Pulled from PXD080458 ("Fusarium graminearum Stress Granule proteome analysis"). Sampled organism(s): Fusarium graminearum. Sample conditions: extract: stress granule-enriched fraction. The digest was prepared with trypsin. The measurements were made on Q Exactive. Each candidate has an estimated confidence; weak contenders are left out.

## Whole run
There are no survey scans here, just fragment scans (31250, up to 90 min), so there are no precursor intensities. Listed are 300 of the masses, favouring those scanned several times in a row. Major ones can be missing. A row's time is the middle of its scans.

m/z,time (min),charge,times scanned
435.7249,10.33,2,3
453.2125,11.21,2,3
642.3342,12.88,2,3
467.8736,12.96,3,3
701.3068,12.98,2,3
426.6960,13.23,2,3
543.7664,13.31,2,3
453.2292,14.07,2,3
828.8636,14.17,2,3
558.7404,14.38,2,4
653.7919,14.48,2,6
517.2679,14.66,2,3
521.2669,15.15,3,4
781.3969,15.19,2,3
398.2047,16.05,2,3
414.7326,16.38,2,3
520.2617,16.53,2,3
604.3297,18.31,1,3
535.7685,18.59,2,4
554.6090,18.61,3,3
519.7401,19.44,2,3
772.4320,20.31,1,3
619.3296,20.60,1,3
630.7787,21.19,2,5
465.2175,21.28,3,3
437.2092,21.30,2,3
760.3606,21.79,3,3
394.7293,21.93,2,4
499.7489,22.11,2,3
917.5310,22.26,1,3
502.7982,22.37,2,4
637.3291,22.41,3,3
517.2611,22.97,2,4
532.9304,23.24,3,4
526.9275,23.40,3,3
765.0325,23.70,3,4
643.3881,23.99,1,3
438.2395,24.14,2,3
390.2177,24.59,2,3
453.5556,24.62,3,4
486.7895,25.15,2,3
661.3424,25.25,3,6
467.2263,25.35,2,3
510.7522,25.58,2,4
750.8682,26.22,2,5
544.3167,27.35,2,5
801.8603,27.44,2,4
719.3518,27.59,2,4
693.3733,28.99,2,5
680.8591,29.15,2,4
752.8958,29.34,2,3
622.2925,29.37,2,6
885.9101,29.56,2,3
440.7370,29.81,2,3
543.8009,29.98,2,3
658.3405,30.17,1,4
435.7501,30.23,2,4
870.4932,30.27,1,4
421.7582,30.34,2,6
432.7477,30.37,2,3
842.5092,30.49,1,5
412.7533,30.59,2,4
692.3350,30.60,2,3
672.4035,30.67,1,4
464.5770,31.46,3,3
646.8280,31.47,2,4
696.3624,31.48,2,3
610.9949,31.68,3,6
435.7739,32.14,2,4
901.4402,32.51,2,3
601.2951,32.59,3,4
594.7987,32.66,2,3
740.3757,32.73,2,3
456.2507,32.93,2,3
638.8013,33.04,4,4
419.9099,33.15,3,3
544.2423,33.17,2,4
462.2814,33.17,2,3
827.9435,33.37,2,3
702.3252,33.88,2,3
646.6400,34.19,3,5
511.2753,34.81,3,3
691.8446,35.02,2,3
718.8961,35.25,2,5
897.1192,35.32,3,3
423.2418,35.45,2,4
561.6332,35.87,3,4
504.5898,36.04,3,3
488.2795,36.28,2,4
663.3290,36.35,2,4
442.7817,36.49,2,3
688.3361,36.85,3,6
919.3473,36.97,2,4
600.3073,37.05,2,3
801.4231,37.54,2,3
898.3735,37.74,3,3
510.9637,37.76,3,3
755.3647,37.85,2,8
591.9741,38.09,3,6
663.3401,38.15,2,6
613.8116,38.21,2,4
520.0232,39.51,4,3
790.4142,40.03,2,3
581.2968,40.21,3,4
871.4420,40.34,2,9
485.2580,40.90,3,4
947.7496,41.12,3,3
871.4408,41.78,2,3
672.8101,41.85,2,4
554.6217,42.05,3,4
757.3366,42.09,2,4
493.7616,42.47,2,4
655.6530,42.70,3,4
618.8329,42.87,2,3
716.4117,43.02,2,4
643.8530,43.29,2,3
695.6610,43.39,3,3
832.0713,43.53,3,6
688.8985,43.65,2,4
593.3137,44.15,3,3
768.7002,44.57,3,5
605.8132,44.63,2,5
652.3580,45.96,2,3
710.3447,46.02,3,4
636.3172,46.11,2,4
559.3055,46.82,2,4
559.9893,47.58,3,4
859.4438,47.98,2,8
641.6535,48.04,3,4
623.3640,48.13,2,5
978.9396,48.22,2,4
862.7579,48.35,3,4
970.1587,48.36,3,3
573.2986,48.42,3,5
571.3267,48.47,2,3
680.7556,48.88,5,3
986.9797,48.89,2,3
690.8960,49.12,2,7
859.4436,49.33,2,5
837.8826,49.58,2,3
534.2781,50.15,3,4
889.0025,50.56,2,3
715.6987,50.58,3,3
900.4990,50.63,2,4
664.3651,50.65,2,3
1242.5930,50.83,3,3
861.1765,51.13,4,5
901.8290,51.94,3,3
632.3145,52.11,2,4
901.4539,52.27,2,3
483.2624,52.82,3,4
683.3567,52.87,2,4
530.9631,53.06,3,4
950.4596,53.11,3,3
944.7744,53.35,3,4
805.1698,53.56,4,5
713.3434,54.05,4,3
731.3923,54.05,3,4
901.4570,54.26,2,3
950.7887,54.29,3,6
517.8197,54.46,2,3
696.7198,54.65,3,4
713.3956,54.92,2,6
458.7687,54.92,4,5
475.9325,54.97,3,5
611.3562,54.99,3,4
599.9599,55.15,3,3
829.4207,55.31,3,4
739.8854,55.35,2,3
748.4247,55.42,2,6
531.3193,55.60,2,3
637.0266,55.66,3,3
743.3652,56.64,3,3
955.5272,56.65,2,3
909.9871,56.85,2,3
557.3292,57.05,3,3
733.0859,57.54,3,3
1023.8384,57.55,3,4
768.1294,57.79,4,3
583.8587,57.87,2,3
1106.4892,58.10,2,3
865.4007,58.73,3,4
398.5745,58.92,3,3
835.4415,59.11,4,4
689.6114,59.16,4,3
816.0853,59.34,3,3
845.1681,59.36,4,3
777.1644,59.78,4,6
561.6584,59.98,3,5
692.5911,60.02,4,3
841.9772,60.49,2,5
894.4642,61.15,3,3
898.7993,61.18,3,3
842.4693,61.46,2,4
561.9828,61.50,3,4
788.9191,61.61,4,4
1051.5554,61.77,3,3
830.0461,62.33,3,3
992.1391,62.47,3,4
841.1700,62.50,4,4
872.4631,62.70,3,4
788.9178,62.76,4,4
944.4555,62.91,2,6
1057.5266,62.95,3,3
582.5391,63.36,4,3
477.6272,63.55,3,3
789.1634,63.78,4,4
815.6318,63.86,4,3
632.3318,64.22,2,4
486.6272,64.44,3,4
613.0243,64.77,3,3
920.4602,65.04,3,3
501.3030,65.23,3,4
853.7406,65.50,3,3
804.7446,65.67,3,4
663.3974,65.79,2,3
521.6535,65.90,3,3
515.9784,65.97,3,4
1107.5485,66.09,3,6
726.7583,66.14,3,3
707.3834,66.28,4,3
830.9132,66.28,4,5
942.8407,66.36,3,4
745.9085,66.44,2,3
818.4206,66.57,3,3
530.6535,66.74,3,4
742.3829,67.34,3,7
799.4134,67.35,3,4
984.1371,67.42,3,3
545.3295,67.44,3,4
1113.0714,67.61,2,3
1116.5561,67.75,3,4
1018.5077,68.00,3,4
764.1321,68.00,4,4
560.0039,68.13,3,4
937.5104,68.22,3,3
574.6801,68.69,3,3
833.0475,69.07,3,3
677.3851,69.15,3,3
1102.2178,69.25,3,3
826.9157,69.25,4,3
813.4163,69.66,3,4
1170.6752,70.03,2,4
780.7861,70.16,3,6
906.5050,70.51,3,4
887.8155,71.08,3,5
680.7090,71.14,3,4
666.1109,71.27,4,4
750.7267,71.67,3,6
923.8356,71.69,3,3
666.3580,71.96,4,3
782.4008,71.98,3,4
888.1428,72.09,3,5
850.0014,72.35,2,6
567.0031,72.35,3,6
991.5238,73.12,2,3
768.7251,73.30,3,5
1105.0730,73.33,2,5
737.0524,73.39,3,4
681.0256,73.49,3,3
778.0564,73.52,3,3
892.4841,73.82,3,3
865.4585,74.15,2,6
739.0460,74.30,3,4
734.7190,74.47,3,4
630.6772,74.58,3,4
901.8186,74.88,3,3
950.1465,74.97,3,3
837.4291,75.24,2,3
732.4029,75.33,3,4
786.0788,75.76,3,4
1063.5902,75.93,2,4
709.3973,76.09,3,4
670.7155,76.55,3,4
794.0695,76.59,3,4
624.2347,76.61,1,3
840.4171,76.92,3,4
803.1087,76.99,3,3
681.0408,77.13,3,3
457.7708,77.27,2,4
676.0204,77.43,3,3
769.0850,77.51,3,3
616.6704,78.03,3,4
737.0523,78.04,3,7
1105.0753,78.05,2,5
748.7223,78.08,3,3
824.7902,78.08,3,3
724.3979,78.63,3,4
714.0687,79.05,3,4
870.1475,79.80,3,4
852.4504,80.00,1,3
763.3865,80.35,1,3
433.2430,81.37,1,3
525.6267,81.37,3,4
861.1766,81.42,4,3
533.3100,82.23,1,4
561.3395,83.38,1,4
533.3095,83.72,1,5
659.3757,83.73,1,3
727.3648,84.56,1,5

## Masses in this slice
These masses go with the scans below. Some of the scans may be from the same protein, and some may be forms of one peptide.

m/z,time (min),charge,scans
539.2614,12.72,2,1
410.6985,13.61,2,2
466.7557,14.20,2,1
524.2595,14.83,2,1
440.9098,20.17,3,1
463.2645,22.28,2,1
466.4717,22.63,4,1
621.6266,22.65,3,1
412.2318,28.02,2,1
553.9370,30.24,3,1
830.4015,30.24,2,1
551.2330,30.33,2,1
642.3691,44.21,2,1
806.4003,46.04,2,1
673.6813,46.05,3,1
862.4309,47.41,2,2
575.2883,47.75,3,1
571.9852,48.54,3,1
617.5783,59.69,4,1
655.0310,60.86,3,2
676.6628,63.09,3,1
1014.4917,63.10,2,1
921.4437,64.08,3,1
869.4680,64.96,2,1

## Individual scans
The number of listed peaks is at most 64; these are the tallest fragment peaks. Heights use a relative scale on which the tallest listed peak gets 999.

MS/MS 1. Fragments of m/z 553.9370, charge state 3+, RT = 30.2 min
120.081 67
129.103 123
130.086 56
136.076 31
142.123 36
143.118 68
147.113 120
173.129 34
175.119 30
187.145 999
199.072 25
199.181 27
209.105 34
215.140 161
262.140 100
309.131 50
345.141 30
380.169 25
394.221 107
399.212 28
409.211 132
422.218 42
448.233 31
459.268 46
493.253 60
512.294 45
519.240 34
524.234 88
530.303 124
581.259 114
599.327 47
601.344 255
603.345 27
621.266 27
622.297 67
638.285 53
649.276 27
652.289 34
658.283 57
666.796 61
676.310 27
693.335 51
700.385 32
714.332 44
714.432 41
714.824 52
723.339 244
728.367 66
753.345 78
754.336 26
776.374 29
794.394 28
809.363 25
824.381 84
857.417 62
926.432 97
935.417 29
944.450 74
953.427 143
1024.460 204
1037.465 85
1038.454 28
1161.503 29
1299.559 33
Peak identities:
y_1 +K 147.11
y_2 +D 262.14
y_3 +F 409.21
y_4 +D 524.23
y_5 +Q 652.29
y_6 +T 753.35
y_7 +A 824.38
y_8 +E 953.43
y_9 +A 1024.46
y_10++ +H 581.26
y_11++ +N 638.29
y_12++ +G 666.80
y_13++ +L 723.34
b_2 +TL 215.14
y_1-H2O 129.10
y_1-NH3 130.09
y_8-H2O 935.42
y_12-NH3++ 658.28
y_13-H2O++ 714.33
y_13-NH3++ 714.82
a_2 187.15
int(HA) 209.11
int(GNH) 309.13
int(TQD) 345.14
int(GNHA) 380.17
int(LGNH) 422.22
imm(F) 120.08
Possible identities:
- TLLGNHAEATQDFDK	0.99
From: Uncharacterized protein (FUG_LOCUS179095, A0A2H3GNQ7, Gibberella zeae)
Likely also present: RQNLSEESLAANVAR/3 at m/z 553.29, with y_1 175.12, b_3 399.21, y_4 459.27, b_4 512.29, y_5 530.30, b_5 599.33, y_6 601.34, y_7 714.43, b_6 728.37, b_7 857.42, b_8 944.45

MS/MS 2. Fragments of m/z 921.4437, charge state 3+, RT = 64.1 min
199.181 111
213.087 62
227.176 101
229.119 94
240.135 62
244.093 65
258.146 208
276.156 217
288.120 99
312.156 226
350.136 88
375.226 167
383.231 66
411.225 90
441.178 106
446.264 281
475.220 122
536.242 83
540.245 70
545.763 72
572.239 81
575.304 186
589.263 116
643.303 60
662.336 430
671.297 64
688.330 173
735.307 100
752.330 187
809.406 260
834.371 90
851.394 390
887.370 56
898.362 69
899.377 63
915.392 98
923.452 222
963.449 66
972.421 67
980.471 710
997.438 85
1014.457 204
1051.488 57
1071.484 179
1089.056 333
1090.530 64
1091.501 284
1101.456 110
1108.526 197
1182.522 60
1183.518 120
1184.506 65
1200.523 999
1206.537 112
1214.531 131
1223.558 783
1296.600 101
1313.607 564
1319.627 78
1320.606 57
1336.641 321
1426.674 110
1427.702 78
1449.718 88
Peak identities:
y_2 +EK 276.16
y_3 +V 375.23
y_4 +A 446.26
y_5 +E 575.30
y_6 +S 662.34
y_7 +F 809.41
y_8 +N 923.45
y_9 +G 980.47
y_10 +Q 1108.53
y_11 +D 1223.56
y_12 +L 1336.64
y_13 +L 1449.72
b_3 +VPD 312.16
b_4 +V 411.23
b_6 +YN 688.33
b_7 +Y 851.39
b_8 +Y 1014.46
b_9 +G 1071.48
b_10 +E 1200.52
b_11 +L 1313.61
y_2-H2O 258.15
y_9-NH3 963.45
y_10-NH3 1091.50
y_10-H2O++ 545.76
y_11-NH3 1206.54
b_7-NH3 834.37
b_8-NH3 997.44
b_10-H2O 1182.52
a_4 383.23
int(LL-CO) 199.18
int(PD) 213.09
int(LL) 227.18
int(LD) 229.12
int(DQ) 244.09
int(SEA) 288.12
int(YGE) 350.14
int(YNY) 441.18
int(PDVY) 475.22
int(VYNY) 540.25
int(PDVYN) 589.26
int(PDVYNY) 752.33
Possible identities:
- VPDVYNYYGELLLDQGNFSEAVEK	0.99
From: Uncharacterized protein (FUG_LOCUS179095, A0A2H3GNQ7, Gibberella zeae)

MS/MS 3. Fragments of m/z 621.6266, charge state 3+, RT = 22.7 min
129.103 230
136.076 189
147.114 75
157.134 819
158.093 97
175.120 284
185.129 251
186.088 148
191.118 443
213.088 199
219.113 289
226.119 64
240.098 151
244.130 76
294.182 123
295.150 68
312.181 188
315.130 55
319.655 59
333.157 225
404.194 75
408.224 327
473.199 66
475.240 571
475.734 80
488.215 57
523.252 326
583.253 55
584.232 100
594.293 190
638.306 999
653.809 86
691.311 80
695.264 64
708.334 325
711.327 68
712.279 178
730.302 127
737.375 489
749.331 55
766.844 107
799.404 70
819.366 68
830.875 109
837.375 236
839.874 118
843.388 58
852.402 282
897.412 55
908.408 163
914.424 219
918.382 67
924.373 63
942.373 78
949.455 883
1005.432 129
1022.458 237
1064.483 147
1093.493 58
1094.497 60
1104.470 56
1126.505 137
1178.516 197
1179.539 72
Peak identities:
y_1 +R 175.12
y_2 +H 312.18
y_3 +Y 475.24
y_4 +Y 638.31
y_4++ 319.66
y_5 +V 737.38
y_6 +D 852.40
y_7 +P 949.46
y_8 +D 1064.48
y_9 +N 1178.52
y_10++ +K 653.81
y_11++ +D 711.33
y_13++ +EQ 839.87
b_2 +AL 185.13
b_7 799.40
b_8 +D 914.42
b_10 +PD 1126.51
y_1-NH3 158.09
y_2-NH3 295.15
y_12-NH3++ 766.84
y_13-H2O++ 830.88
a_2 157.13
int(DP) 213.09
int(DK) 244.13
int(DKND) 473.20
imm(Y) 136.08
Possible identities:
- ALEQDKNDPDVYYHR	0.99
From: Uncharacterized protein (FUG_LOCUS179095, A0A2H3GNQ7, Gibberella zeae)

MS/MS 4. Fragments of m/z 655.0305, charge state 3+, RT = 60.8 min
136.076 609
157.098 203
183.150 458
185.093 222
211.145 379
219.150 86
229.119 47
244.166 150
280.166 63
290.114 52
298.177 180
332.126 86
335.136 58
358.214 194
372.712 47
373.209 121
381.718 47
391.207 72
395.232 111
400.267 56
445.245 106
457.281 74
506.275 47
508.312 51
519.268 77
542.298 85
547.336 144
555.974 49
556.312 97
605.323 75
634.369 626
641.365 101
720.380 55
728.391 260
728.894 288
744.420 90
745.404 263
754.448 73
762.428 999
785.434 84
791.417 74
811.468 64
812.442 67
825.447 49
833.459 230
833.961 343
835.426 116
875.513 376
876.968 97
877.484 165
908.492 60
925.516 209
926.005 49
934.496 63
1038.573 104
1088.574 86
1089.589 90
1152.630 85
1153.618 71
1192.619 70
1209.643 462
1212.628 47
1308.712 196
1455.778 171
Peak identities:
y_2 +PK 244.17
y_3 +R 400.27
y_4 +F 547.34
y_5 +S 634.37
y_6 +Q 762.43
y_6++ 381.72
y_7 +L 875.51
y_8 +Y 1038.57
y_9 +N 1152.63
y_10 +G 1209.64
y_10++ 605.32
y_11 +V 1308.71
y_12 +F 1455.78
y_12++ 728.39
y_14++ +PI 833.46
y_14+++ 555.97
y_15++ +S 876.97
b_2 +LP 211.15
b_3 +S 298.18
b_4 +P 395.23
b_5 +I 508.31
b_7 +FV 754.45
b_8 +G 811.47
b_9 +N 925.52
b_10 +Y 1088.57
y_6-H2O 744.42
y_6-NH3 745.40
y_6-H2O++ 372.71
y_6-NH3++ 373.21
y_10-NH3 1192.62
b_3-H2O 280.17
b_9-NH3 908.49
a_2 183.15
int(VG) 157.10
int(PS) 185.09
int(GNY) 335.14
int(PIF) 358.21
int(SFR) 391.21
int(SPIF) 445.25
int(PIFV) 457.28
int(QSFR) 519.27
int(PSPIF) 542.30
int(PSPIFV) 641.37
imm(Y) 136.08
y_14+++ iso1 556.31
y_12++ iso1 728.89
y_14++ iso1 833.96
Possible identities:
- LPSPIFVGNYLQSFRPK	0.99
From: Uncharacterized protein (FUG_LOCUS179095, A0A2H3GNQ7, Gibberella zeae)

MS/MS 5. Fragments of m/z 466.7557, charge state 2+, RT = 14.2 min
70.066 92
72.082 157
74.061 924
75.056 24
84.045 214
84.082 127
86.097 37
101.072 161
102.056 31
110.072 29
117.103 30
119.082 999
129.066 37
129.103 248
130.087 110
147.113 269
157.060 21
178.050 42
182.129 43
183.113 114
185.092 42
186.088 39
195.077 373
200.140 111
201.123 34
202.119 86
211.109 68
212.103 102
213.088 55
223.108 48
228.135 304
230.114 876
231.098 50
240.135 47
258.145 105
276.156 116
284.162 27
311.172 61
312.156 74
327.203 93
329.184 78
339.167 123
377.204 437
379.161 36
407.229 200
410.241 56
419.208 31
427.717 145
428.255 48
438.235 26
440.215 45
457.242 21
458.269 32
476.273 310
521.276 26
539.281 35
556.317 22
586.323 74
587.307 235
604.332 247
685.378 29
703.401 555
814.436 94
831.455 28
Peak identities:
y_1 +K 147.11
y_2 +E 276.16
y_3 +T 377.20
y_4 +V 476.27
y_5 +Q 604.33
y_6 +V 703.40
y_7 +Q 831.46
b_2 +TQ 230.11
b_3 +V 329.18
b_4 +Q 457.24
b_5 +V 556.32
y_1-H2O 129.10
y_1-NH3 130.09
y_2-H2O 258.15
y_5-H2O 586.32
y_5-NH3 587.31
y_7-NH3 814.44
y_7-H2O++ 407.23
b_2-H2O 212.10
b_2-NH3 213.09
b_3-H2O 311.17
b_3-NH3 312.16
b_4-NH3 440.22
b_5-NH3 539.28
a_1 74.06
a_2 202.12
int(VT-H2O) 183.11
int(QV-CO) 200.14
int(VT) 201.12
int(QV) 228.14
int(TE) 231.10
int(VQV) 327.20
int(VQVT) 428.26
imm(V) 72.08
imm(E-H2O) 84.05
imm(K-NH3) 84.08
imm(Q) 101.07
imm(E) 102.06
Possible identities:
- TQVQVTEK	0.99
From: Uncharacterized protein (FUG_LOCUS179095, A0A2H3GNQ7, Gibberella zeae)

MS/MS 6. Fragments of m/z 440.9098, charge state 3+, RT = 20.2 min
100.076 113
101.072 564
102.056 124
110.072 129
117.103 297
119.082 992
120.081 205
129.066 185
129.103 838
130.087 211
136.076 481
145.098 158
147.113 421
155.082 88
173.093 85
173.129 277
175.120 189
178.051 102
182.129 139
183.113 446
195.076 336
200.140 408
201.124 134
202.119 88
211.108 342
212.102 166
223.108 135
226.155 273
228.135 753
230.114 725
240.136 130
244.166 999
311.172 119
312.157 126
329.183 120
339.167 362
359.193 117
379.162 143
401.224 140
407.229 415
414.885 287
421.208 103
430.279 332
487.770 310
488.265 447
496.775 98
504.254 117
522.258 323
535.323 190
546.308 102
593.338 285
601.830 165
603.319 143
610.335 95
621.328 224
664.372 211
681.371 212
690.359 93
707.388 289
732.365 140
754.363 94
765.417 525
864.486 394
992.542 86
Relative to scan 5, this peptide measures about 388.21 Da heavier. Recurring here: scan 5's b_2, b_3 and y_1. Moved by the same mass: scan 5's y_2 to 664.37 (y_5 here), y_3 to 765.42 (y_6 here), y_4 to 864.49 (y_7 here), y_5 to 992.54 (y_8 here).
Peak identities:
y_1 +K 147.11
y_2 +P 244.17
y_3 +Y 407.23
y_4 +K 535.32
y_5 +E 664.37
y_6 +T 765.42
y_7 +V 864.49
y_8 +Q 992.54
y_8++ 496.78
y_9++ +V 546.31
y_10++ +Q 610.34
b_2 +TQ 230.11
b_3 +V 329.18
y_1-H2O 129.10
y_1-NH3 130.09
y_2-H2O 226.16
y_8-H2O++ 487.77
y_8-NH3++ 488.27
y_10-NH3++ 601.83
b_2-H2O 212.10
b_3-H2O 311.17
b_3-NH3 312.16
a_2 202.12
int(TEK) 359.19
int(EKY) 421.21
int(TEKY) 522.26
imm(Q) 101.07
imm(E) 102.06
imm(Y) 136.08
Possible identities:
- TQVQVTEKYPK	0.99
From: Uncharacterized protein (FUG_LOCUS179095, A0A2H3GNQ7, Gibberella zeae)

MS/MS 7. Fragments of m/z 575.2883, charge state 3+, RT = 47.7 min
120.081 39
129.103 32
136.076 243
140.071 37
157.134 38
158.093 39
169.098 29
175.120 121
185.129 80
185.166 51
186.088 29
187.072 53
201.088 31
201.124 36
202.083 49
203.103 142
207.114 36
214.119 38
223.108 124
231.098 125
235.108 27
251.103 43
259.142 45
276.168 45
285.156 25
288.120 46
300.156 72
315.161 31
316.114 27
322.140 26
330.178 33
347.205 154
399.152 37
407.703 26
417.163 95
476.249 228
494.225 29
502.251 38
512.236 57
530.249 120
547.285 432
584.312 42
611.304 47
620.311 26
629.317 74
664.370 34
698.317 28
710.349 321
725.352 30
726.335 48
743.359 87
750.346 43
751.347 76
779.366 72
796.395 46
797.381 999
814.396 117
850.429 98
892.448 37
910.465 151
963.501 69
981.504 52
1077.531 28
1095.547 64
Peak identities:
y_1 +R 175.12
y_2 +T 276.17
y_3 +A 347.21
y_4 +E 476.25
y_5 +A 547.29
y_6 +Y 710.35
y_7 +S 797.38
y_8 +L 910.47
y_9 +A 981.50
y_10 +N 1095.55
b_2 +TE 231.10
b_3 +G 288.12
b_4 +E 417.16
b_5 +I 530.25
b_6 +V 629.32
b_7 +N 743.36
b_8 +A 814.40
y_1-NH3 158.09
y_2-NH3 259.14
y_3-NH3 330.18
y_7-H2O 779.37
y_8-H2O 892.45
y_9-H2O 963.50
y_10-H2O 1077.53
b_4-H2O 399.15
b_5-H2O 512.24
b_6-H2O 611.30
b_7-H2O 725.35
b_7-NH3 726.34
a_2 203.10
a_5 502.25
int(AL-CO) 157.13
int(AL) 185.13
int(NA) 186.09
int(EG) 187.07
int(AE) 201.09
int(LS) 201.12
int(YA-CO) 207.11
int(VN) 214.12
int(SY-CO) 223.11
int(YA) 235.11
int(SY) 251.10
int(VNA) 285.16
int(GEI) 300.16
int(EGE) 316.11
int(SYA) 322.14
imm(Y) 136.08
Possible identities:
- TEGEIVNALSYAEATR	0.99
From: Uncharacterized protein (FUG_LOCUS179095, A0A2H3GNQ7, Gibberella zeae)

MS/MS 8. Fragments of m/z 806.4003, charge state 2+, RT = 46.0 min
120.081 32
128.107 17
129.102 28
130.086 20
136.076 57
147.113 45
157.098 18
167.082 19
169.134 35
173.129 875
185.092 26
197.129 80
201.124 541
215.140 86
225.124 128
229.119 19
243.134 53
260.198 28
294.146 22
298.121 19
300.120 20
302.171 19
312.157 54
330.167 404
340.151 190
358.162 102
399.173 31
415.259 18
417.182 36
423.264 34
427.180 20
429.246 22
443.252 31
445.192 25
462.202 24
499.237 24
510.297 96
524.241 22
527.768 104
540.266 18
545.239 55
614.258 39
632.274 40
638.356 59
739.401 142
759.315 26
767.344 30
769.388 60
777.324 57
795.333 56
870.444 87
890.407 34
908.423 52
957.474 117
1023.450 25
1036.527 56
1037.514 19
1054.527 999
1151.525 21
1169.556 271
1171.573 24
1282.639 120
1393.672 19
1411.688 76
Peak identities:
y_1 +K 147.11
y_2 +I 260.20
y_3 +Y 423.26
y_4 +S 510.30
y_5 +Q 638.36
y_6 +T 739.40
y_7 +M 870.44
y_8 +S 957.47
y_9 +P 1054.53
y_9++ 527.77
y_10 +D 1169.56
y_11 +L 1282.64
y_12 +E 1411.69
b_2 +SI 201.12
b_3 +E 330.17
b_4 +L 443.25
y_1-H2O 129.10
y_1-NH3 130.09
y_12-H2O 1393.67
b_3-H2O 312.16
b_5-H2O 540.27
a_2 173.13
a_3 302.17
a_4 415.26
int(PS-CO) 157.10
int(PS-H2O) 167.08
int(PS) 185.09
int(IE-CO) 215.14
int(IE-H2O) 225.12
int(LD) 229.12
int(IE) 243.13
int(DPS) 300.12
int(ELD-H2O) 340.15
int(ELD) 358.16
int(PSMT) 417.18
int(PSMTQ) 545.24
int(PSMTQS) 632.27
imm(Y) 136.08
Possible identities:
- SIELDPSMTQSYIK	0.99
From: Uncharacterized protein (FUG_LOCUS179095, A0A2H3GNQ7, Gibberella zeae)

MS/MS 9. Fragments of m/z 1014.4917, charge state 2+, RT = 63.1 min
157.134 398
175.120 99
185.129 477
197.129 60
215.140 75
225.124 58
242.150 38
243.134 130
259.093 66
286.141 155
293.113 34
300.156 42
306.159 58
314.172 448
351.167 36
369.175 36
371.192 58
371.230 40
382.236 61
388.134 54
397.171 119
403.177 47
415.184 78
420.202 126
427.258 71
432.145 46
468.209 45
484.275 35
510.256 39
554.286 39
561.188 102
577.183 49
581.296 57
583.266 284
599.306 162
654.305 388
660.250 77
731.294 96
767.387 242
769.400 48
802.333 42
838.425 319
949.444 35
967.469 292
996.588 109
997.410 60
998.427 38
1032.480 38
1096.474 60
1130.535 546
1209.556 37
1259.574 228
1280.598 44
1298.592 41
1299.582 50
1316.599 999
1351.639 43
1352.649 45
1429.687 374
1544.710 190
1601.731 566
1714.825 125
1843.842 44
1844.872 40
Peak identities:
y_1 +R 175.12
y_2 +M 306.16
y_3 +N 420.20
y_4 +Y 583.27
y_5 +A 654.31
y_6 +L 767.39
y_7 +A 838.43
y_8 +E 967.47
y_9 +Y 1130.54
y_10 +E 1259.57
y_11 +G 1316.60
y_12 +L 1429.69
y_13 +D 1544.71
y_14 +G 1601.73
y_15 +L 1714.83
y_16 +E 1843.84
b_2 +AL 185.13
b_3 +E 314.17
b_4 +L 427.26
b_5 +G 484.28
b_6 +D 599.31
y_3-NH3 403.18
y_11-H2O 1298.59
y_11-NH3 1299.58
b_6-H2O 581.30
a_2 157.13
int(LE-CO) 215.14
int(LE-H2O) 225.12
int(LE) 243.13
int(LGD) 286.14
int(EY) 293.11
int(ELG) 300.16
int(ELGD) 415.18
Possible identities:
- ALELGDLGEYEALAYNMR	0.99
From: Uncharacterized protein (FUG_LOCUS179095, A0A2H3GNQ7, Gibberella zeae)

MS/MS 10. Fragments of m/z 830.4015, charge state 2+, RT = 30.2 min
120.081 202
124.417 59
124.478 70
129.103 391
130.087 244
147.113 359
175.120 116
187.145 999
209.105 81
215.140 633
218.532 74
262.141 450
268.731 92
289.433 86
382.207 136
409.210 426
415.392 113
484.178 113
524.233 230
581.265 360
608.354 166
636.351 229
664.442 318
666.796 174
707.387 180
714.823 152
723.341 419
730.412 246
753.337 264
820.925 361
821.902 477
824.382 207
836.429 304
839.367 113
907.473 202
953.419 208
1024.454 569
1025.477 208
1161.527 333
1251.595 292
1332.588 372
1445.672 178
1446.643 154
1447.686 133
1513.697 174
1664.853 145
The same neutral mass as scan 1, at another charge and at about the same time. Shared peaks include that scan's y_4, y_6, y_7, y_8, y_9, y_10++, y_12++ and y_13++.
Peak identities:
y_1 +K 147.11
y_2 +D 262.14
y_3 +F 409.21
y_4 +D 524.23
y_6 +TQ 753.34
y_7 +A 824.38
y_8 +E 953.42
y_9 +A 1024.45
y_10 +H 1161.53
y_10++ 581.27
y_12 +GN 1332.59
y_12++ 666.80
y_13 +L 1445.67
y_13++ 723.34
b_2 +TL 215.14
b_6 636.35
b_7 +A 707.39
b_8 +E 836.43
b_9 +A 907.47
b_12 +TQD 1251.60
b_14 +FD 1513.70
y_1-H2O 129.10
y_1-NH3 130.09
y_13-NH3++ 714.82
a_2 187.15
a_6 608.35
int(HA) 209.11
imm(F) 120.08
Possible identities:
- TLLGNHAEATQDFDK	0.99
From: Uncharacterized protein (FUG_LOCUS179095, A0A2H3GNQ7, Gibberella zeae)

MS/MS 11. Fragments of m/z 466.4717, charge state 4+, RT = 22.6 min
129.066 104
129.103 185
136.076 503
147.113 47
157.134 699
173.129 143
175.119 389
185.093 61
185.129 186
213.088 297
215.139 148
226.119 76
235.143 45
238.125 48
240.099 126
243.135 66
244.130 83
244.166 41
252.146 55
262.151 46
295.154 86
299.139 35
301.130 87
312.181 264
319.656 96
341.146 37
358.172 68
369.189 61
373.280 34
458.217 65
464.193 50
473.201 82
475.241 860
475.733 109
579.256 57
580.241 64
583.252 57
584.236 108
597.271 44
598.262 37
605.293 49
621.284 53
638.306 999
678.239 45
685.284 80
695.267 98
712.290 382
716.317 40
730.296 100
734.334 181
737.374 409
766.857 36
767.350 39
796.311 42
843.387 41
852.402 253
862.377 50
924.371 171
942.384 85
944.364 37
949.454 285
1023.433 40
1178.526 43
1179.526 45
Same neutral mass as scan 3, in a different charge state and at about the same time. Recurring here: that scan's y_2, y_3, y_4, y_4++, y_5, y_6, y_7 and y_9.
Peak identities:
y_1 +R 175.12
y_2 +H 312.18
y_3 +Y 475.24
y_3++ 238.13
y_4 +Y 638.31
y_4++ 319.66
y_5 +V 737.37
y_5++ 369.19
y_6 +D 852.40
y_7 +P 949.45
y_9 +ND 1178.53
b_2 +AL 185.13
y_2-NH3 295.15
y_3-NH3 458.22
y_4-NH3 621.28
b_13-H2O++ 767.35
a_2 157.13
int(DP-CO) 185.09
int(DP) 213.09
int(LE-CO) 215.14
int(LE) 243.14
int(DK) 244.13
int(YH) 301.13
int(DKN) 358.17
int(YYH) 464.19
int(DKND) 473.20
imm(Y) 136.08
y_9 iso1 1179.53
Possible identities:
- ALEQDKNDPDVYYHR	0.99
From: Uncharacterized protein (FUG_LOCUS179095, A0A2H3GNQ7, Gibberella zeae)

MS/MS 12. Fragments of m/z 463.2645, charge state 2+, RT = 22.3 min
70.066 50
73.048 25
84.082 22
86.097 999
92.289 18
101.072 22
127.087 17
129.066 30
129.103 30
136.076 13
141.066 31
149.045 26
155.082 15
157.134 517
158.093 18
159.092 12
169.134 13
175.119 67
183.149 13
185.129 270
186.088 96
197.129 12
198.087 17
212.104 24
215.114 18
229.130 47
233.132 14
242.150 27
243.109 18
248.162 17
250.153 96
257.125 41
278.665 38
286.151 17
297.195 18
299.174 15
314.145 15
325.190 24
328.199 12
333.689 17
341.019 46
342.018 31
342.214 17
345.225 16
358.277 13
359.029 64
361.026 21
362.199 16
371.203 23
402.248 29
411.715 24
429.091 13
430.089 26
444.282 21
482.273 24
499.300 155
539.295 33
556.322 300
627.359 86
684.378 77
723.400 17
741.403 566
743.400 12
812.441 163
Peak identities:
y_1 +R 175.12
y_3 +GL 345.23
y_4 +G 402.25
y_5 +P 499.30
y_5++ 250.15
y_6 +G 556.32
y_6++ 278.67
y_7 +A 627.36
y_8 +G 684.38
y_9 +G 741.40
y_9++ 371.20
y_10 +A 812.44
b_2 +LA 185.13
b_3 +G 242.15
b_4 +G 299.17
y_1-NH3 158.09
y_3-NH3 328.20
y_5-NH3 482.27
y_6-NH3 539.30
a_2 157.13
int(AG-CO) 101.07
int(GP-CO) 127.09
int(AG) 129.07
int(GP) 155.08
int(AGG) 186.09
int(GPG) 212.10
int(GGAG) 243.11
int(AGGA) 257.13
int(PGGL) 325.19
imm(P) 70.07
imm(L/I) 86.10
Possible identities:
- LAGGAGPGGLR	0.99
From: Uncharacterized protein (FUG_LOCUS179095, A0A2H3GNQ7, Gibberella zeae)

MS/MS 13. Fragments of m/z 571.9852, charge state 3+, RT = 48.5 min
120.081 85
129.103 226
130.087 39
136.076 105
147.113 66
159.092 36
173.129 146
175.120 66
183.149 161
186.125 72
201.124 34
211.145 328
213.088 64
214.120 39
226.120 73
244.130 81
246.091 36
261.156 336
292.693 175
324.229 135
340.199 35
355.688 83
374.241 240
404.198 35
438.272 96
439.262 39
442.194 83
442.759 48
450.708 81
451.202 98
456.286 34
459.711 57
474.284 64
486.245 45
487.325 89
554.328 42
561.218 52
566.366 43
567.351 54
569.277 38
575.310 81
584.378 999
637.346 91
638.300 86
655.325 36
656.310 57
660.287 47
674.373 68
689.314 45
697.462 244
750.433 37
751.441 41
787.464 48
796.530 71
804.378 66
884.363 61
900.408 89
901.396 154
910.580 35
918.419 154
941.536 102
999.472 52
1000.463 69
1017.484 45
Peak identities:
y_1 +K 147.11
y_2 +N 261.16
y_3 +I 374.24
y_4 +L 487.33
y_5 +P 584.38
y_5++ 292.69
y_6 +L 697.46
y_7 +V 796.53
y_8 +N 910.58
b_7 804.38
b_8 +N 918.42
b_8++ 459.71
b_9 +V 1017.48
y_1-H2O 129.10
y_1-NH3 130.09
y_2-NH3 244.13
y_5-NH3 567.35
b_2-NH3 213.09
b_3-H2O 340.20
b_5-NH3 569.28
b_6-H2O 655.33
b_6-NH3 656.31
b_8-H2O 900.41
b_8-NH3 901.40
b_8-H2O++ 450.71
b_8-NH3++ 451.20
b_9-H2O 999.47
b_9-NH3 1000.46
int(LP-CO) 183.15
int(NV-CO) 186.13
int(LP) 211.15
int(NV) 214.12
int(MN) 246.09
int(LPL) 324.23
int(PLIN) 438.27
int(PMSMN) 561.22
int(PMSMNV) 660.29
Possible identities:
- QTKPMSMNVLPLINK	0.99
From: Uncharacterized protein (FUG_LOCUS179095, A0A2H3GNQ7, Gibberella zeae)

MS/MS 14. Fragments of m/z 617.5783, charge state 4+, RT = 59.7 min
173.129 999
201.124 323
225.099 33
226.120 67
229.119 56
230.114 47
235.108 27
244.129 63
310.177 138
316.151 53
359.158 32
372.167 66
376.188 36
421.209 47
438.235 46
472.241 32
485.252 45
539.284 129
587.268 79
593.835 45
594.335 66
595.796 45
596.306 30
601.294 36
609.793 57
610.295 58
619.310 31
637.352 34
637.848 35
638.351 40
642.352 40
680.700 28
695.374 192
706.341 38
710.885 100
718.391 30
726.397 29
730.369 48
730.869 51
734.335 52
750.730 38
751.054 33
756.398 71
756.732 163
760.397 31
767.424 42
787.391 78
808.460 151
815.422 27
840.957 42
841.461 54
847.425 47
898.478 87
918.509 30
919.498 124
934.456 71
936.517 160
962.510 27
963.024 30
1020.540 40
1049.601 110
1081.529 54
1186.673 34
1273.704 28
Peak identities:
y_2 +YK 310.18
y_3 +Q 438.24
y_4 +T 539.28
y_5 +V 638.35
y_6 +G 695.37
y_7 +L 808.46
y_8 +Q 936.52
y_9 +I 1049.60
y_10++ +H 593.84
y_11 +S 1273.70
y_11++ 637.35
y_12++ +F 710.89
y_13++ +I 767.42
y_14++ +F 840.96
y_15++ +D 898.48
y_19+++ 756.40
b_2 +SI 201.12
b_3 +D 316.15
b_7 787.39
b_8 +F 934.46
y_3-NH3 421.21
y_8-H2O 918.51
y_8-NH3 919.50
a_2 173.13
int(SH) 225.10
int(ID) 229.12
int(TQ) 230.11
int(FS) 235.11
int(DK) 244.13
int(DKD) 359.16
int(FSH) 372.17
int(DFI) 376.19
int(DLDK) 472.24
int(IFSH) 485.25
y_10++ iso1 594.34
y_11++ iso1 637.85
y_19+++ iso1 756.73
y_14++ iso1 841.46
Possible identities:
- SIDLDKDFIFSHIQLGVTQYK	0.99
From: Uncharacterized protein (FUG_LOCUS179095, A0A2H3GNQ7, Gibberella zeae)

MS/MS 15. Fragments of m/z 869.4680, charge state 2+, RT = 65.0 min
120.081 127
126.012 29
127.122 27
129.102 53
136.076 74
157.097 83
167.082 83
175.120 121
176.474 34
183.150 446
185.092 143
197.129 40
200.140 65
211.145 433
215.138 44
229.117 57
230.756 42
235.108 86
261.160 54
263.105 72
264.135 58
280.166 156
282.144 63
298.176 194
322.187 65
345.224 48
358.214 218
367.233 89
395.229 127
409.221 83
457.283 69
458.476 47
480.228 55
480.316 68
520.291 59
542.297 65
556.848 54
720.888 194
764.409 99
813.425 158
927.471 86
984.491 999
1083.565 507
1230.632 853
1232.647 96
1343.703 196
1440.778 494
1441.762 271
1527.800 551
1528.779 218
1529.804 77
Compared with scan 4, this peptide measures about 225.15 Da lighter. The peaks in common include that scan's b_2, b_3 and b_4. Moved by the same mass: that scan's y_3 to 175.12 (y_1 here), y_4 to 322.19 (y_2 here), y_5 to 409.22 (y_3 here), y_8 to 813.43 (y_6 here), y_9 to 927.47 (y_7 here).
Peak identities:
y_1 +R 175.12
y_2 +F 322.19
y_3 +S 409.22
y_6 +YLQ 813.43
y_7 +N 927.47
y_8 +G 984.49
y_9 +V 1083.57
y_10 +F 1230.63
y_11 +I 1343.70
y_12 +P 1440.78
y_12++ 720.89
y_13 +S 1527.80
y_13++ 764.41
b_2 +LP 211.15
b_3 +S 298.18
b_4 +P 395.23
b_3-H2O 280.17
a_2 183.15
a_4 367.23
int(VG-CO) 129.10
int(VG) 157.10
int(PS-H2O) 167.08
int(PS) 185.09
int(SF) 235.11
int(IF) 261.16
int(PSP-H2O) 264.14
int(PSP) 282.14
int(PIF) 358.21
int(PIFV) 457.28
int(PSPIF) 542.30
imm(F) 120.08
imm(Y) 136.08
Possible identities:
- LPSPIFVGNYLQSFR	0.99
From: Uncharacterized protein (FUG_LOCUS179095, A0A2H3GNQ7, Gibberella zeae)

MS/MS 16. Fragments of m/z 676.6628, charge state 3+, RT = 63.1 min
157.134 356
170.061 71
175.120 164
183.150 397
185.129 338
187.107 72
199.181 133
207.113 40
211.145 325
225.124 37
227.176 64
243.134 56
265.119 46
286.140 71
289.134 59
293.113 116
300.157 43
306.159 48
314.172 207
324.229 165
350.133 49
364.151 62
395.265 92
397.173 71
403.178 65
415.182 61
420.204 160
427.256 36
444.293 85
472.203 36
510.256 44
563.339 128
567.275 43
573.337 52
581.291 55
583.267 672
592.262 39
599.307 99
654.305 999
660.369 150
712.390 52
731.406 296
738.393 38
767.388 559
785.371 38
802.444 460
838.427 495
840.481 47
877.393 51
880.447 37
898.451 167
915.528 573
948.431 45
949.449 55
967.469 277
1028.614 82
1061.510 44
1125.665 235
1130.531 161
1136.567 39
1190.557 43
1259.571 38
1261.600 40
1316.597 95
The same neutral mass as scan 9, at another charge and at about the same time. Shared peaks include that scan's y_4, y_5, y_6, y_7, y_8, y_9, y_10 and y_11.
Peak identities:
y_1 +R 175.12
y_2 +M 306.16
y_3 +N 420.20
y_4 +Y 583.27
y_5 +A 654.31
y_6 +L 767.39
y_7 +A 838.43
y_8 +E 967.47
y_9 +Y 1130.53
y_10 +E 1259.57
y_11 +G 1316.60
b_2 +AL 185.13
b_3 +E 314.17
b_4 +L 427.26
b_6 +GD 599.31
b_7 +L 712.39
b_9 +GE 898.45
b_10 +Y 1061.51
b_11 +E 1190.56
b_12 +A 1261.60
y_2-NH3 289.13
y_3-NH3 403.18
y_8-H2O 949.45
b_6-H2O 581.29
b_9-H2O 880.45
a_2 157.13
int(LE-H2O) 225.12
int(LE) 243.13
int(EY-CO) 265.12
int(LGD) 286.14
int(EY) 293.11
int(ELG) 300.16
int(GEY) 350.13
int(YEA) 364.15
int(ELGD) 415.18
Possible identities:
- ALELGDLGEYEALAYNMR	0.99
From: Uncharacterized protein (FUG_LOCUS179095, A0A2H3GNQ7, Gibberella zeae)
Likely also present: LLPILAASEGLVR/2 at m/z 676.42, with b_2 227.18, b_3 324.23, y_4 444.29, y_5 573.34, y_6 660.37, y_7 731.41, y_8 802.44, y_9 915.53, y_10 1028.61, y_11 1125.67

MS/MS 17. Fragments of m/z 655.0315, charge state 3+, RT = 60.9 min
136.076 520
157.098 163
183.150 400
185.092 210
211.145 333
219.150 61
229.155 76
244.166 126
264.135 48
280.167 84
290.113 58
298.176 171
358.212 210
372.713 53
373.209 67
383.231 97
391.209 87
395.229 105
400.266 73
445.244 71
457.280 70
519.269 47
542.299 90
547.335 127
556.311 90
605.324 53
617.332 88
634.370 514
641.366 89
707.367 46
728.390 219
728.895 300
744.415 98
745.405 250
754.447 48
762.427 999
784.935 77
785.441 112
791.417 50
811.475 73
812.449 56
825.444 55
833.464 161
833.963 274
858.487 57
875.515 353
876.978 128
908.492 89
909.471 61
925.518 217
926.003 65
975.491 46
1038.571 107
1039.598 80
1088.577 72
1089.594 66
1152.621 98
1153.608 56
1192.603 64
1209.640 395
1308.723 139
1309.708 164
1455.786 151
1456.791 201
Same precursor as scan 4 and at about the same time. The peaks in common include that scan's y_9, y_10, y_10++, y_11, y_12, y_12++, y_14++ and y_15++.
Peak identities:
y_2 +PK 244.17
y_3 +R 400.27
y_4 +F 547.34
y_5 +S 634.37
y_6 +Q 762.43
y_7 +L 875.52
y_8 +Y 1038.57
y_9 +N 1152.62
y_10 +G 1209.64
y_10++ 605.32
y_11 +V 1308.72
y_12 +F 1455.79
y_12++ 728.39
y_13++ +I 784.94
y_14++ +P 833.46
y_15++ +S 876.98
b_2 +LP 211.15
b_3 +S 298.18
b_4 +P 395.23
b_7 +IFV 754.45
b_8 +G 811.48
b_9 +N 925.52
b_10 +Y 1088.58
y_6-H2O 744.42
y_6-NH3 745.41
y_6-H2O++ 372.71
y_6-NH3++ 373.21
y_7-NH3 858.49
y_10-NH3 1192.60
b_3-H2O 280.17
b_9-NH3 908.49
a_2 183.15
int(VG) 157.10
int(PS) 185.09
int(PIF) 358.21
int(SFR) 391.21
int(SPIF) 445.24
int(PIFV) 457.28
int(QSFR) 519.27
int(PSPIF) 542.30
int(PSPIFV) 641.37
imm(Y) 136.08
y_12++ iso1 728.90
y_13++ iso1 785.44
y_14++ iso1 833.96
y_12 iso1 1456.79
Possible identities:
- LPSPIFVGNYLQSFRPK	0.99
From: Uncharacterized protein (FUG_LOCUS179095, A0A2H3GNQ7, Gibberella zeae)

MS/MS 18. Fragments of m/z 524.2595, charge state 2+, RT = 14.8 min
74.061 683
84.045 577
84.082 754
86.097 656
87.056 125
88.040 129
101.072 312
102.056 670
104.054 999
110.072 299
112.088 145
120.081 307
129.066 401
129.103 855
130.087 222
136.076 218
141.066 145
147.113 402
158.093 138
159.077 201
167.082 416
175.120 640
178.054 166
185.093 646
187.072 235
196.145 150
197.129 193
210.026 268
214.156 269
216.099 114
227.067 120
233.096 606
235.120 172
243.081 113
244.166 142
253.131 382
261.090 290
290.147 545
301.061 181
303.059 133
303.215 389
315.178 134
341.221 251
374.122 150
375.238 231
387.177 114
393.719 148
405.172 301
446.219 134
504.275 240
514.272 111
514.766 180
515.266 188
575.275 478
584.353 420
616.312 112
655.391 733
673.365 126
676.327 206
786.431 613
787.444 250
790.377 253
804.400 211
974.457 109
Peak identities:
y_1 +K 147.11
y_2 +P 244.17
y_3 +P 341.22
y_5 +SR 584.35
y_6 +A 655.39
y_7 +M 786.43
y_7++ 393.72
b_2 +EM 261.09
y_1-H2O 129.10
y_1-NH3 130.09
b_2-H2O 243.08
b_3-H2O 374.12
a_1 102.06
a_2 233.10
int(ASR) 315.18
int(MASR) 446.22
imm(E-H2O) 84.05
imm(K-NH3) 84.08
imm(M) 104.05
imm(R-NH3) 112.09
Possible identities:
- EMMASRPPK via the M+1 peak	0.99
From: Uncharacterized protein (FUG_LOCUS179095, A0A2H3GNQ7, Gibberella zeae)

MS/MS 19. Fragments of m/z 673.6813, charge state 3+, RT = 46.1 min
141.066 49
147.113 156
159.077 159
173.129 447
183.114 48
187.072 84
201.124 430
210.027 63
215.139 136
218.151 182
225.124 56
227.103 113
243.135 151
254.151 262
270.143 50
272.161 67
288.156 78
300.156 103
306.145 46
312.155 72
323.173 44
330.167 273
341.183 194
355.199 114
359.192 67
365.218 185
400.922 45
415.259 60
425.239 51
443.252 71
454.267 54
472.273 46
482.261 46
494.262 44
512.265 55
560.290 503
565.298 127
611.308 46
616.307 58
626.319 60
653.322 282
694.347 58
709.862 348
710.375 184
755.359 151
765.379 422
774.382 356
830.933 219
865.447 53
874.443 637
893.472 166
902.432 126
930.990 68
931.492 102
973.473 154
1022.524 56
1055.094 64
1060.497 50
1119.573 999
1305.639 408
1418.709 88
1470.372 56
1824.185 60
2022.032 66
Peak identities:
y_1 +K 147.11
y_2 +A 218.15
y_3 +F 365.22
y_3++ 183.11
y_4 +E 494.26
y_5 +A 565.30
y_6 +E 694.35
y_7 +A 765.38
y_8 +K 893.47
y_9 +E 1022.52
y_10 +P 1119.57
y_10++ 560.29
y_12 +GE 1305.64
y_12++ 653.32
y_13 +L 1418.71
y_13++ 709.86
y_14++ +E 774.38
y_15++ +L 830.93
y_16++ +S 874.44
y_17++ +I 930.99
b_2 +AS 159.08
b_3 +I 272.16
b_4 +S 359.19
b_5 +L 472.27
y_2-NH3 201.12
y_11-NH3++ 616.31
y_16-H2O++ 865.45
b_2-H2O 141.07
b_3-H2O 254.15
b_4-H2O 341.18
b_5-H2O 454.27
int(GE) 187.07
int(LE-CO) 215.14
int(LE-H2O) 225.12
int(EP) 227.10
int(LE) 243.14
int(SIS-H2O) 270.14
int(SIS) 288.16
int(ELG) 300.16
int(SLE-H2O) 312.16
int(SLE) 330.17
int(PEK) 355.20
int(ISLE) 443.25
int(PEKAEA) 626.32
y_17++ iso1 931.49
Possible identities:
- ASISLELGEPEKAEAEFAK	0.99
From: Uncharacterized protein (FUG_LOCUS179095, A0A2H3GNQ7, Gibberella zeae)

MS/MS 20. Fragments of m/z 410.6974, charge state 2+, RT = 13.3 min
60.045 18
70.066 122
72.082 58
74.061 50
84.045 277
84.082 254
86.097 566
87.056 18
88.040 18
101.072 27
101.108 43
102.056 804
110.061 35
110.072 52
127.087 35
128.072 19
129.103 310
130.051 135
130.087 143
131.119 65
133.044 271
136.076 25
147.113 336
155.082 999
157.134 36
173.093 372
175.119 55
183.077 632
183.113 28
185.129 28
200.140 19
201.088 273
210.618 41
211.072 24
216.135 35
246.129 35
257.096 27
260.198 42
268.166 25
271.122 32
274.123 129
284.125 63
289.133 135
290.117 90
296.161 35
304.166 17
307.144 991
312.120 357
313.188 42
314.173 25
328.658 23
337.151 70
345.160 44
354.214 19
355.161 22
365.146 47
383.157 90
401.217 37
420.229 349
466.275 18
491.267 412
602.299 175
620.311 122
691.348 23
Peak identities:
y_1 +K 147.11
y_2 +C(cam) 307.14
y_3 +L 420.23
y_4 +A 491.27
y_5 +E 620.31
y_6 +A 691.35
b_2 +EA 201.09
y_1-H2O 129.10
y_1-NH3 130.09
y_2-H2O 289.13
y_2-NH3 290.12
y_5-H2O 602.30
b_2-H2O 183.08
b_3-H2O 312.12
b_4-H2O 383.16
a_1 102.06
a_2 173.09
int(AL-CO) 157.13
int(AL) 185.13
int(LC(cam)-CO) 246.13
int(LC(cam)) 274.12
int(EAL-H2O) 296.16
int(EAL) 314.17
int(ALC(cam)) 345.16
imm(E-H2O) 84.05
imm(K-NH3) 84.08
imm(L/I) 86.10
imm(K) 101.11
imm(C(cam)) 133.04
Possible identities:
- EAEALC(cam)K	0.99
From: Uncharacterized protein (FUG_LOCUS179095, A0A2H3GNQ7, Gibberella zeae)

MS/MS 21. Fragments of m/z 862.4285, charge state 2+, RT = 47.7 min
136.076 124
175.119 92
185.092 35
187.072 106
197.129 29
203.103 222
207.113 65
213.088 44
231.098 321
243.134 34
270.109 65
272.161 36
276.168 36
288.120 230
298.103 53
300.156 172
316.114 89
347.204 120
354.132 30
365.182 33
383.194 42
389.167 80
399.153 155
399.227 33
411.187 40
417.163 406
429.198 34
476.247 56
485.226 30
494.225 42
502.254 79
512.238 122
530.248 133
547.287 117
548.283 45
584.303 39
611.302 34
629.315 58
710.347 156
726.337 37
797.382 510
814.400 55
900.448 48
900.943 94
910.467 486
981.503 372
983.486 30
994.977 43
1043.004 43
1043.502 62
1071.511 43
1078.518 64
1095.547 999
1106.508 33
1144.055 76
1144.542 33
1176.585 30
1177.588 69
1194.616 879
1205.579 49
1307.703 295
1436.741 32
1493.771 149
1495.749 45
The same neutral mass as scan 7, at another charge and at about the same time. Recurring here: scan 7's y_3, y_4, y_5, y_6, y_7, y_8, y_9 and y_10.
Peak identities:
y_1 +R 175.12
y_2 +T 276.17
y_3 +A 347.20
y_4 +E 476.25
y_5 +A 547.29
y_6 +Y 710.35
y_7 +S 797.38
y_8 +L 910.47
y_9 +A 981.50
y_10 +N 1095.55
y_10++ 548.28
y_11 +V 1194.62
y_12 +I 1307.70
y_13 +E 1436.74
y_14 +G 1493.77
b_2 +TE 231.10
b_3 +G 288.12
b_4 +E 417.16
b_5 +I 530.25
b_6 +V 629.32
b_8 +NA 814.40
b_11 +LSY 1177.59
y_10-NH3 1078.52
b_2-H2O 213.09
b_3-H2O 270.11
b_4-H2O 399.15
b_5-H2O 512.24
b_6-H2O 611.30
b_7-NH3 726.34
a_2 203.10
a_4 389.17
a_5 502.25
int(EG) 187.07
int(EI) 243.13
int(ALS) 272.16
int(EGE-H2O) 298.10
int(GEI) 300.16
int(EGE) 316.11
int(GEIV) 399.23
int(EGEI) 429.20
imm(Y) 136.08
Possible identities:
- TEGEIVNALSYAEATR	0.99
From: Uncharacterized protein (FUG_LOCUS179095, A0A2H3GNQ7, Gibberella zeae)

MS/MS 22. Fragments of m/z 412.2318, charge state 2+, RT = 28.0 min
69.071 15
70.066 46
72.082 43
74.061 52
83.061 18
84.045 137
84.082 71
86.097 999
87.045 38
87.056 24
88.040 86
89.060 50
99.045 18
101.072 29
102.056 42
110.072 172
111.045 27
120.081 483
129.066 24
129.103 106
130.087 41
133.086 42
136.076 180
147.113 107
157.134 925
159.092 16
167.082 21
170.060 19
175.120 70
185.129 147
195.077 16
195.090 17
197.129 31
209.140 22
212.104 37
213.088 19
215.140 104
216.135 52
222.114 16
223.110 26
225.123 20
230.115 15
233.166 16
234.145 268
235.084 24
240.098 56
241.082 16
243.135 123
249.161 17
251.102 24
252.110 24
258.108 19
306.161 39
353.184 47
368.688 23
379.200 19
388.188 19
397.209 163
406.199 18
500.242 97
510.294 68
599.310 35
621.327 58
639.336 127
Peak identities:
y_1 +K 147.11
y_2 +S 234.15
y_3 +Y 397.21
y_4 +L 510.29
y_5 +E 639.34
b_2 +AI 185.13
y_1-H2O 129.10
y_1-NH3 130.09
y_2-H2O 216.14
y_3-H2O 379.20
y_5-H2O 621.33
a_2 157.13
int(IE-CO) 215.14
int(YS-CO) 223.11
int(IE-H2O) 225.12
int(IE) 243.14
int(YS) 251.10
int(ELY-H2O) 388.19
int(ELY) 406.20
imm(E-H2O) 84.05
imm(K-NH3) 84.08
imm(L/I) 86.10
imm(E) 102.06
imm(Y) 136.08
Possible identities:
- AIELYSK	0.90
From: Uncharacterized protein (FUG_LOCUS179095, A0A2H3GNQ7, Gibberella zeae)

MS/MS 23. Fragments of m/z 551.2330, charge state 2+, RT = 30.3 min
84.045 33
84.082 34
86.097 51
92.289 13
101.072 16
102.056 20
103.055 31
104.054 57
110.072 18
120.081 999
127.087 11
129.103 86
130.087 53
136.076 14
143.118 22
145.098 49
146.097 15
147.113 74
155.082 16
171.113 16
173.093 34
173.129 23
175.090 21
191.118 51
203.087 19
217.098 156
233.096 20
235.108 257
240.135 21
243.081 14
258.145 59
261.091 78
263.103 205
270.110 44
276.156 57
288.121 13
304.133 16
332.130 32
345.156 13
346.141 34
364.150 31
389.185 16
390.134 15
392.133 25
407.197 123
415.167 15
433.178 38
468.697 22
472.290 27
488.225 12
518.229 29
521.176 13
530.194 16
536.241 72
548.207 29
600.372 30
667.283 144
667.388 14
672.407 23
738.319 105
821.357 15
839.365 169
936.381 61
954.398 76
Peak identities:
y_1 +K 147.11
y_2 +E 276.16
y_3 +M 407.20
y_4 +E 536.24
y_5 +M 667.28
y_6 +A 738.32
y_7 +T 839.37
y_8 +D 954.40
b_2 +FD 263.10
b_3 +T 364.15
y_1-H2O 129.10
y_1-NH3 130.09
y_2-H2O 258.15
y_3-H2O 389.19
y_4-H2O 518.23
y_7-H2O 821.36
y_8-H2O 936.38
y_8-H2O++ 468.70
b_3-H2O 346.14
a_2 235.11
int(TA-CO) 145.10
int(TA-H2O) 155.08
int(TA) 173.09
int(AM-CO) 175.09
int(AM) 203.09
int(ME-CO) 233.10
int(ME-H2O) 243.08
int(ME) 261.09
int(DTA-H2O) 270.11
int(DTA) 288.12
int(TAM) 304.13
int(AME) 332.13
int(EME) 390.13
int(MEM) 392.13
int(TAME) 433.18
int(MEME) 521.18
imm(E-H2O) 84.05
imm(K-NH3) 84.08
imm(E) 102.06
imm(M) 104.05
imm(F) 120.08
Possible identities:
- FDTAMEMEK	0.99
From: Uncharacterized protein (FUG_LOCUS179095, A0A2H3GNQ7, Gibberella zeae)

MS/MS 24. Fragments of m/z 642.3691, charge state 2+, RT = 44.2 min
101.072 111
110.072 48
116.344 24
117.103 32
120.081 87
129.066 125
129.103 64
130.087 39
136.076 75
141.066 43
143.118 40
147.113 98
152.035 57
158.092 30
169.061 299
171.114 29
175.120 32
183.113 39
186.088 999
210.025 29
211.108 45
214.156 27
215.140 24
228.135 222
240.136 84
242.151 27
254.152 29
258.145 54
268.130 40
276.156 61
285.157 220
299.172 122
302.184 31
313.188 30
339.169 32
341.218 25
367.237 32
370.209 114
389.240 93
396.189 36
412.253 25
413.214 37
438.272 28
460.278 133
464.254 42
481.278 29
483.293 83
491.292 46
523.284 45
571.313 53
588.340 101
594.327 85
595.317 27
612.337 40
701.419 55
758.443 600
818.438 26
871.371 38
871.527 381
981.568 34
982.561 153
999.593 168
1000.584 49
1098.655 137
Peak identities:
y_1 +K 147.11
y_2 +E 276.16
y_3 +L 389.24
y_4 +A 460.28
y_5 +Q 588.34
y_6 +L 701.42
y_7 +G 758.44
y_8 +I 871.53
y_9 +Q 999.59
y_10 +V 1098.66
b_2 +GQ 186.09
b_3 +V 285.16
b_4 +Q 413.21
y_1-H2O 129.10
y_1-NH3 130.09
y_2-H2O 258.15
y_5-NH3 571.31
y_9-H2O 981.57
y_9-NH3 982.56
y_9-H2O++ 491.29
b_2-NH3 169.06
b_3-NH3 268.13
b_4-NH3 396.19
a_2 158.09
int(IG-CO) 143.12
int(IG) 171.11
int(QI-CO) 214.16
int(QV) 228.14
int(QI) 242.15
int(QIG) 299.17
int(LQA) 313.19
int(VQI) 341.22
int(GLQA) 370.21
int(QIGL) 412.25
imm(Q) 101.07
Possible identities:
- GQVQIGLQALEK	0.99
From: Uncharacterized protein (FUG_LOCUS179095, A0A2H3GNQ7, Gibberella zeae)

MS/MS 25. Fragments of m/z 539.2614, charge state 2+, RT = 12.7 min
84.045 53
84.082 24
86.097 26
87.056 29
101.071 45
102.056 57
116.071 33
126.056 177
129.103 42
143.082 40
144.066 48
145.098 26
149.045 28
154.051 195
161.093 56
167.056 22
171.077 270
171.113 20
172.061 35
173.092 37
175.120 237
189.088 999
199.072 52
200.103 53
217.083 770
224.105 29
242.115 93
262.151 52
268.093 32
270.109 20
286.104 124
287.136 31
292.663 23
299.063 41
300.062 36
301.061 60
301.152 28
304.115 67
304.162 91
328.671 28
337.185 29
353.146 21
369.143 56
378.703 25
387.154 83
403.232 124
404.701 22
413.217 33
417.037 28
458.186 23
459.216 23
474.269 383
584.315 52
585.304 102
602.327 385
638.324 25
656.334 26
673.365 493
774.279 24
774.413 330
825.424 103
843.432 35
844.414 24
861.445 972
Peak identities:
y_1 +R 175.12
y_2 +E 304.16
y_3 +V 403.23
y_4 +A 474.27
y_5 +Q 602.33
y_6 +A 673.37
y_6++ 337.19
y_7 +T 774.41
y_8 +S 861.45
b_2 +SE 217.08
b_3 +S 304.12
y_2-NH3 287.14
y_5-H2O 584.32
y_5-NH3 585.30
y_5-H2O++ 292.66
y_6-NH3 656.33
y_6-NH3++ 328.67
y_7-H2O++ 378.70
y_8-H2O 843.43
y_8-NH3 844.41
b_2-H2O 199.07
b_3-H2O 286.10
b_4-H2O 387.15
b_5-H2O 458.19
a_2 189.09
int(TA-CO) 145.10
int(AV) 171.11
int(TA) 173.09
int(AQ) 200.10
int(TAQ) 301.15
imm(E-H2O) 84.05
imm(Q) 101.07
imm(E) 102.06
Possible identities:
- SESTAQAVER	0.99
From: Uncharacterized protein (FUG_LOCUS179095, A0A2H3GNQ7, Gibberella zeae)

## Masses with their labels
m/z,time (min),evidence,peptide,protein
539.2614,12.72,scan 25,SESTAQAVER,Uncharacterized protein (A0A2H3GNQ7)
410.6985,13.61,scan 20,EAEALC(cam)K,Uncharacterized protein (A0A2H3GNQ7)
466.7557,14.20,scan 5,TQVQVTEK,Uncharacterized protein (A0A2H3GNQ7)
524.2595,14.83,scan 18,EMMASRPPK via the M+1 peak,Uncharacterized protein (A0A2H3GNQ7)
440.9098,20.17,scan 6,TQVQVTEKYPK,Uncharacterized protein (A0A2H3GNQ7)
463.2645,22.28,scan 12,LAGGAGPGGLR,Uncharacterized protein (A0A2H3GNQ7)
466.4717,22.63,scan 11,ALEQDKNDPDVYYHR,Uncharacterized protein (A0A2H3GNQ7)
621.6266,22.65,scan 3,ALEQDKNDPDVYYHR,Uncharacterized protein (A0A2H3GNQ7)
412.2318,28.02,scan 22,AIELYSK,Uncharacterized protein (A0A2H3GNQ7)
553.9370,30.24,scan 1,TLLGNHAEATQDFDK,Uncharacterized protein (A0A2H3GNQ7)
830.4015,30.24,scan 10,TLLGNHAEATQDFDK,Uncharacterized protein (A0A2H3GNQ7)
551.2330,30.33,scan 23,FDTAMEMEK,Uncharacterized protein (A0A2H3GNQ7)
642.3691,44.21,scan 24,GQVQIGLQALEK,Uncharacterized protein (A0A2H3GNQ7)
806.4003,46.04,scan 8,SIELDPSMTQSYIK,Uncharacterized protein (A0A2H3GNQ7)
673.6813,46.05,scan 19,ASISLELGEPEKAEAEFAK,Uncharacterized protein (A0A2H3GNQ7)
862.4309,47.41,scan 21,TEGEIVNALSYAEATR,Uncharacterized protein (A0A2H3GNQ7)
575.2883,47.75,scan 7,TEGEIVNALSYAEATR,Uncharacterized protein (A0A2H3GNQ7)
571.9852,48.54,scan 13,QTKPMSMNVLPLINK,Uncharacterized protein (A0A2H3GNQ7)
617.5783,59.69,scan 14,SIDLDKDFIFSHIQLGVTQYK,Uncharacterized protein (A0A2H3GNQ7)
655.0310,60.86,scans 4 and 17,LPSPIFVGNYLQSFRPK,Uncharacterized protein (A0A2H3GNQ7)
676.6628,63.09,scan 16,ALELGDLGEYEALAYNMR,Uncharacterized protein (A0A2H3GNQ7)
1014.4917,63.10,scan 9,ALELGDLGEYEALAYNMR,Uncharacterized protein (A0A2H3GNQ7)
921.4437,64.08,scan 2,VPDVYNYYGELLLDQGNFSEAVEK,Uncharacterized protein (A0A2H3GNQ7)
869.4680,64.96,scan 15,LPSPIFVGNYLQSFR,Uncharacterized protein (A0A2H3GNQ7)

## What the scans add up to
- Scans 1, 2, 3, 4, 5, 6, 7, 8, 9, 10, 11, 12, 13, 14, 15, 16, 17, 18, 19, 20, 21, 22, 23, 24 and 25: 20 peptides of Uncharacterized protein (FUG_LOCUS179095, A0A2H3GNQ7, Gibberella zeae). These scans cover residues 147-153, 229-238, 250-275, 294-305, 321-338, 343-371, 373-406, 426-446, 467-514, 527-533, 575-601 and 606-616 of its 620 residues.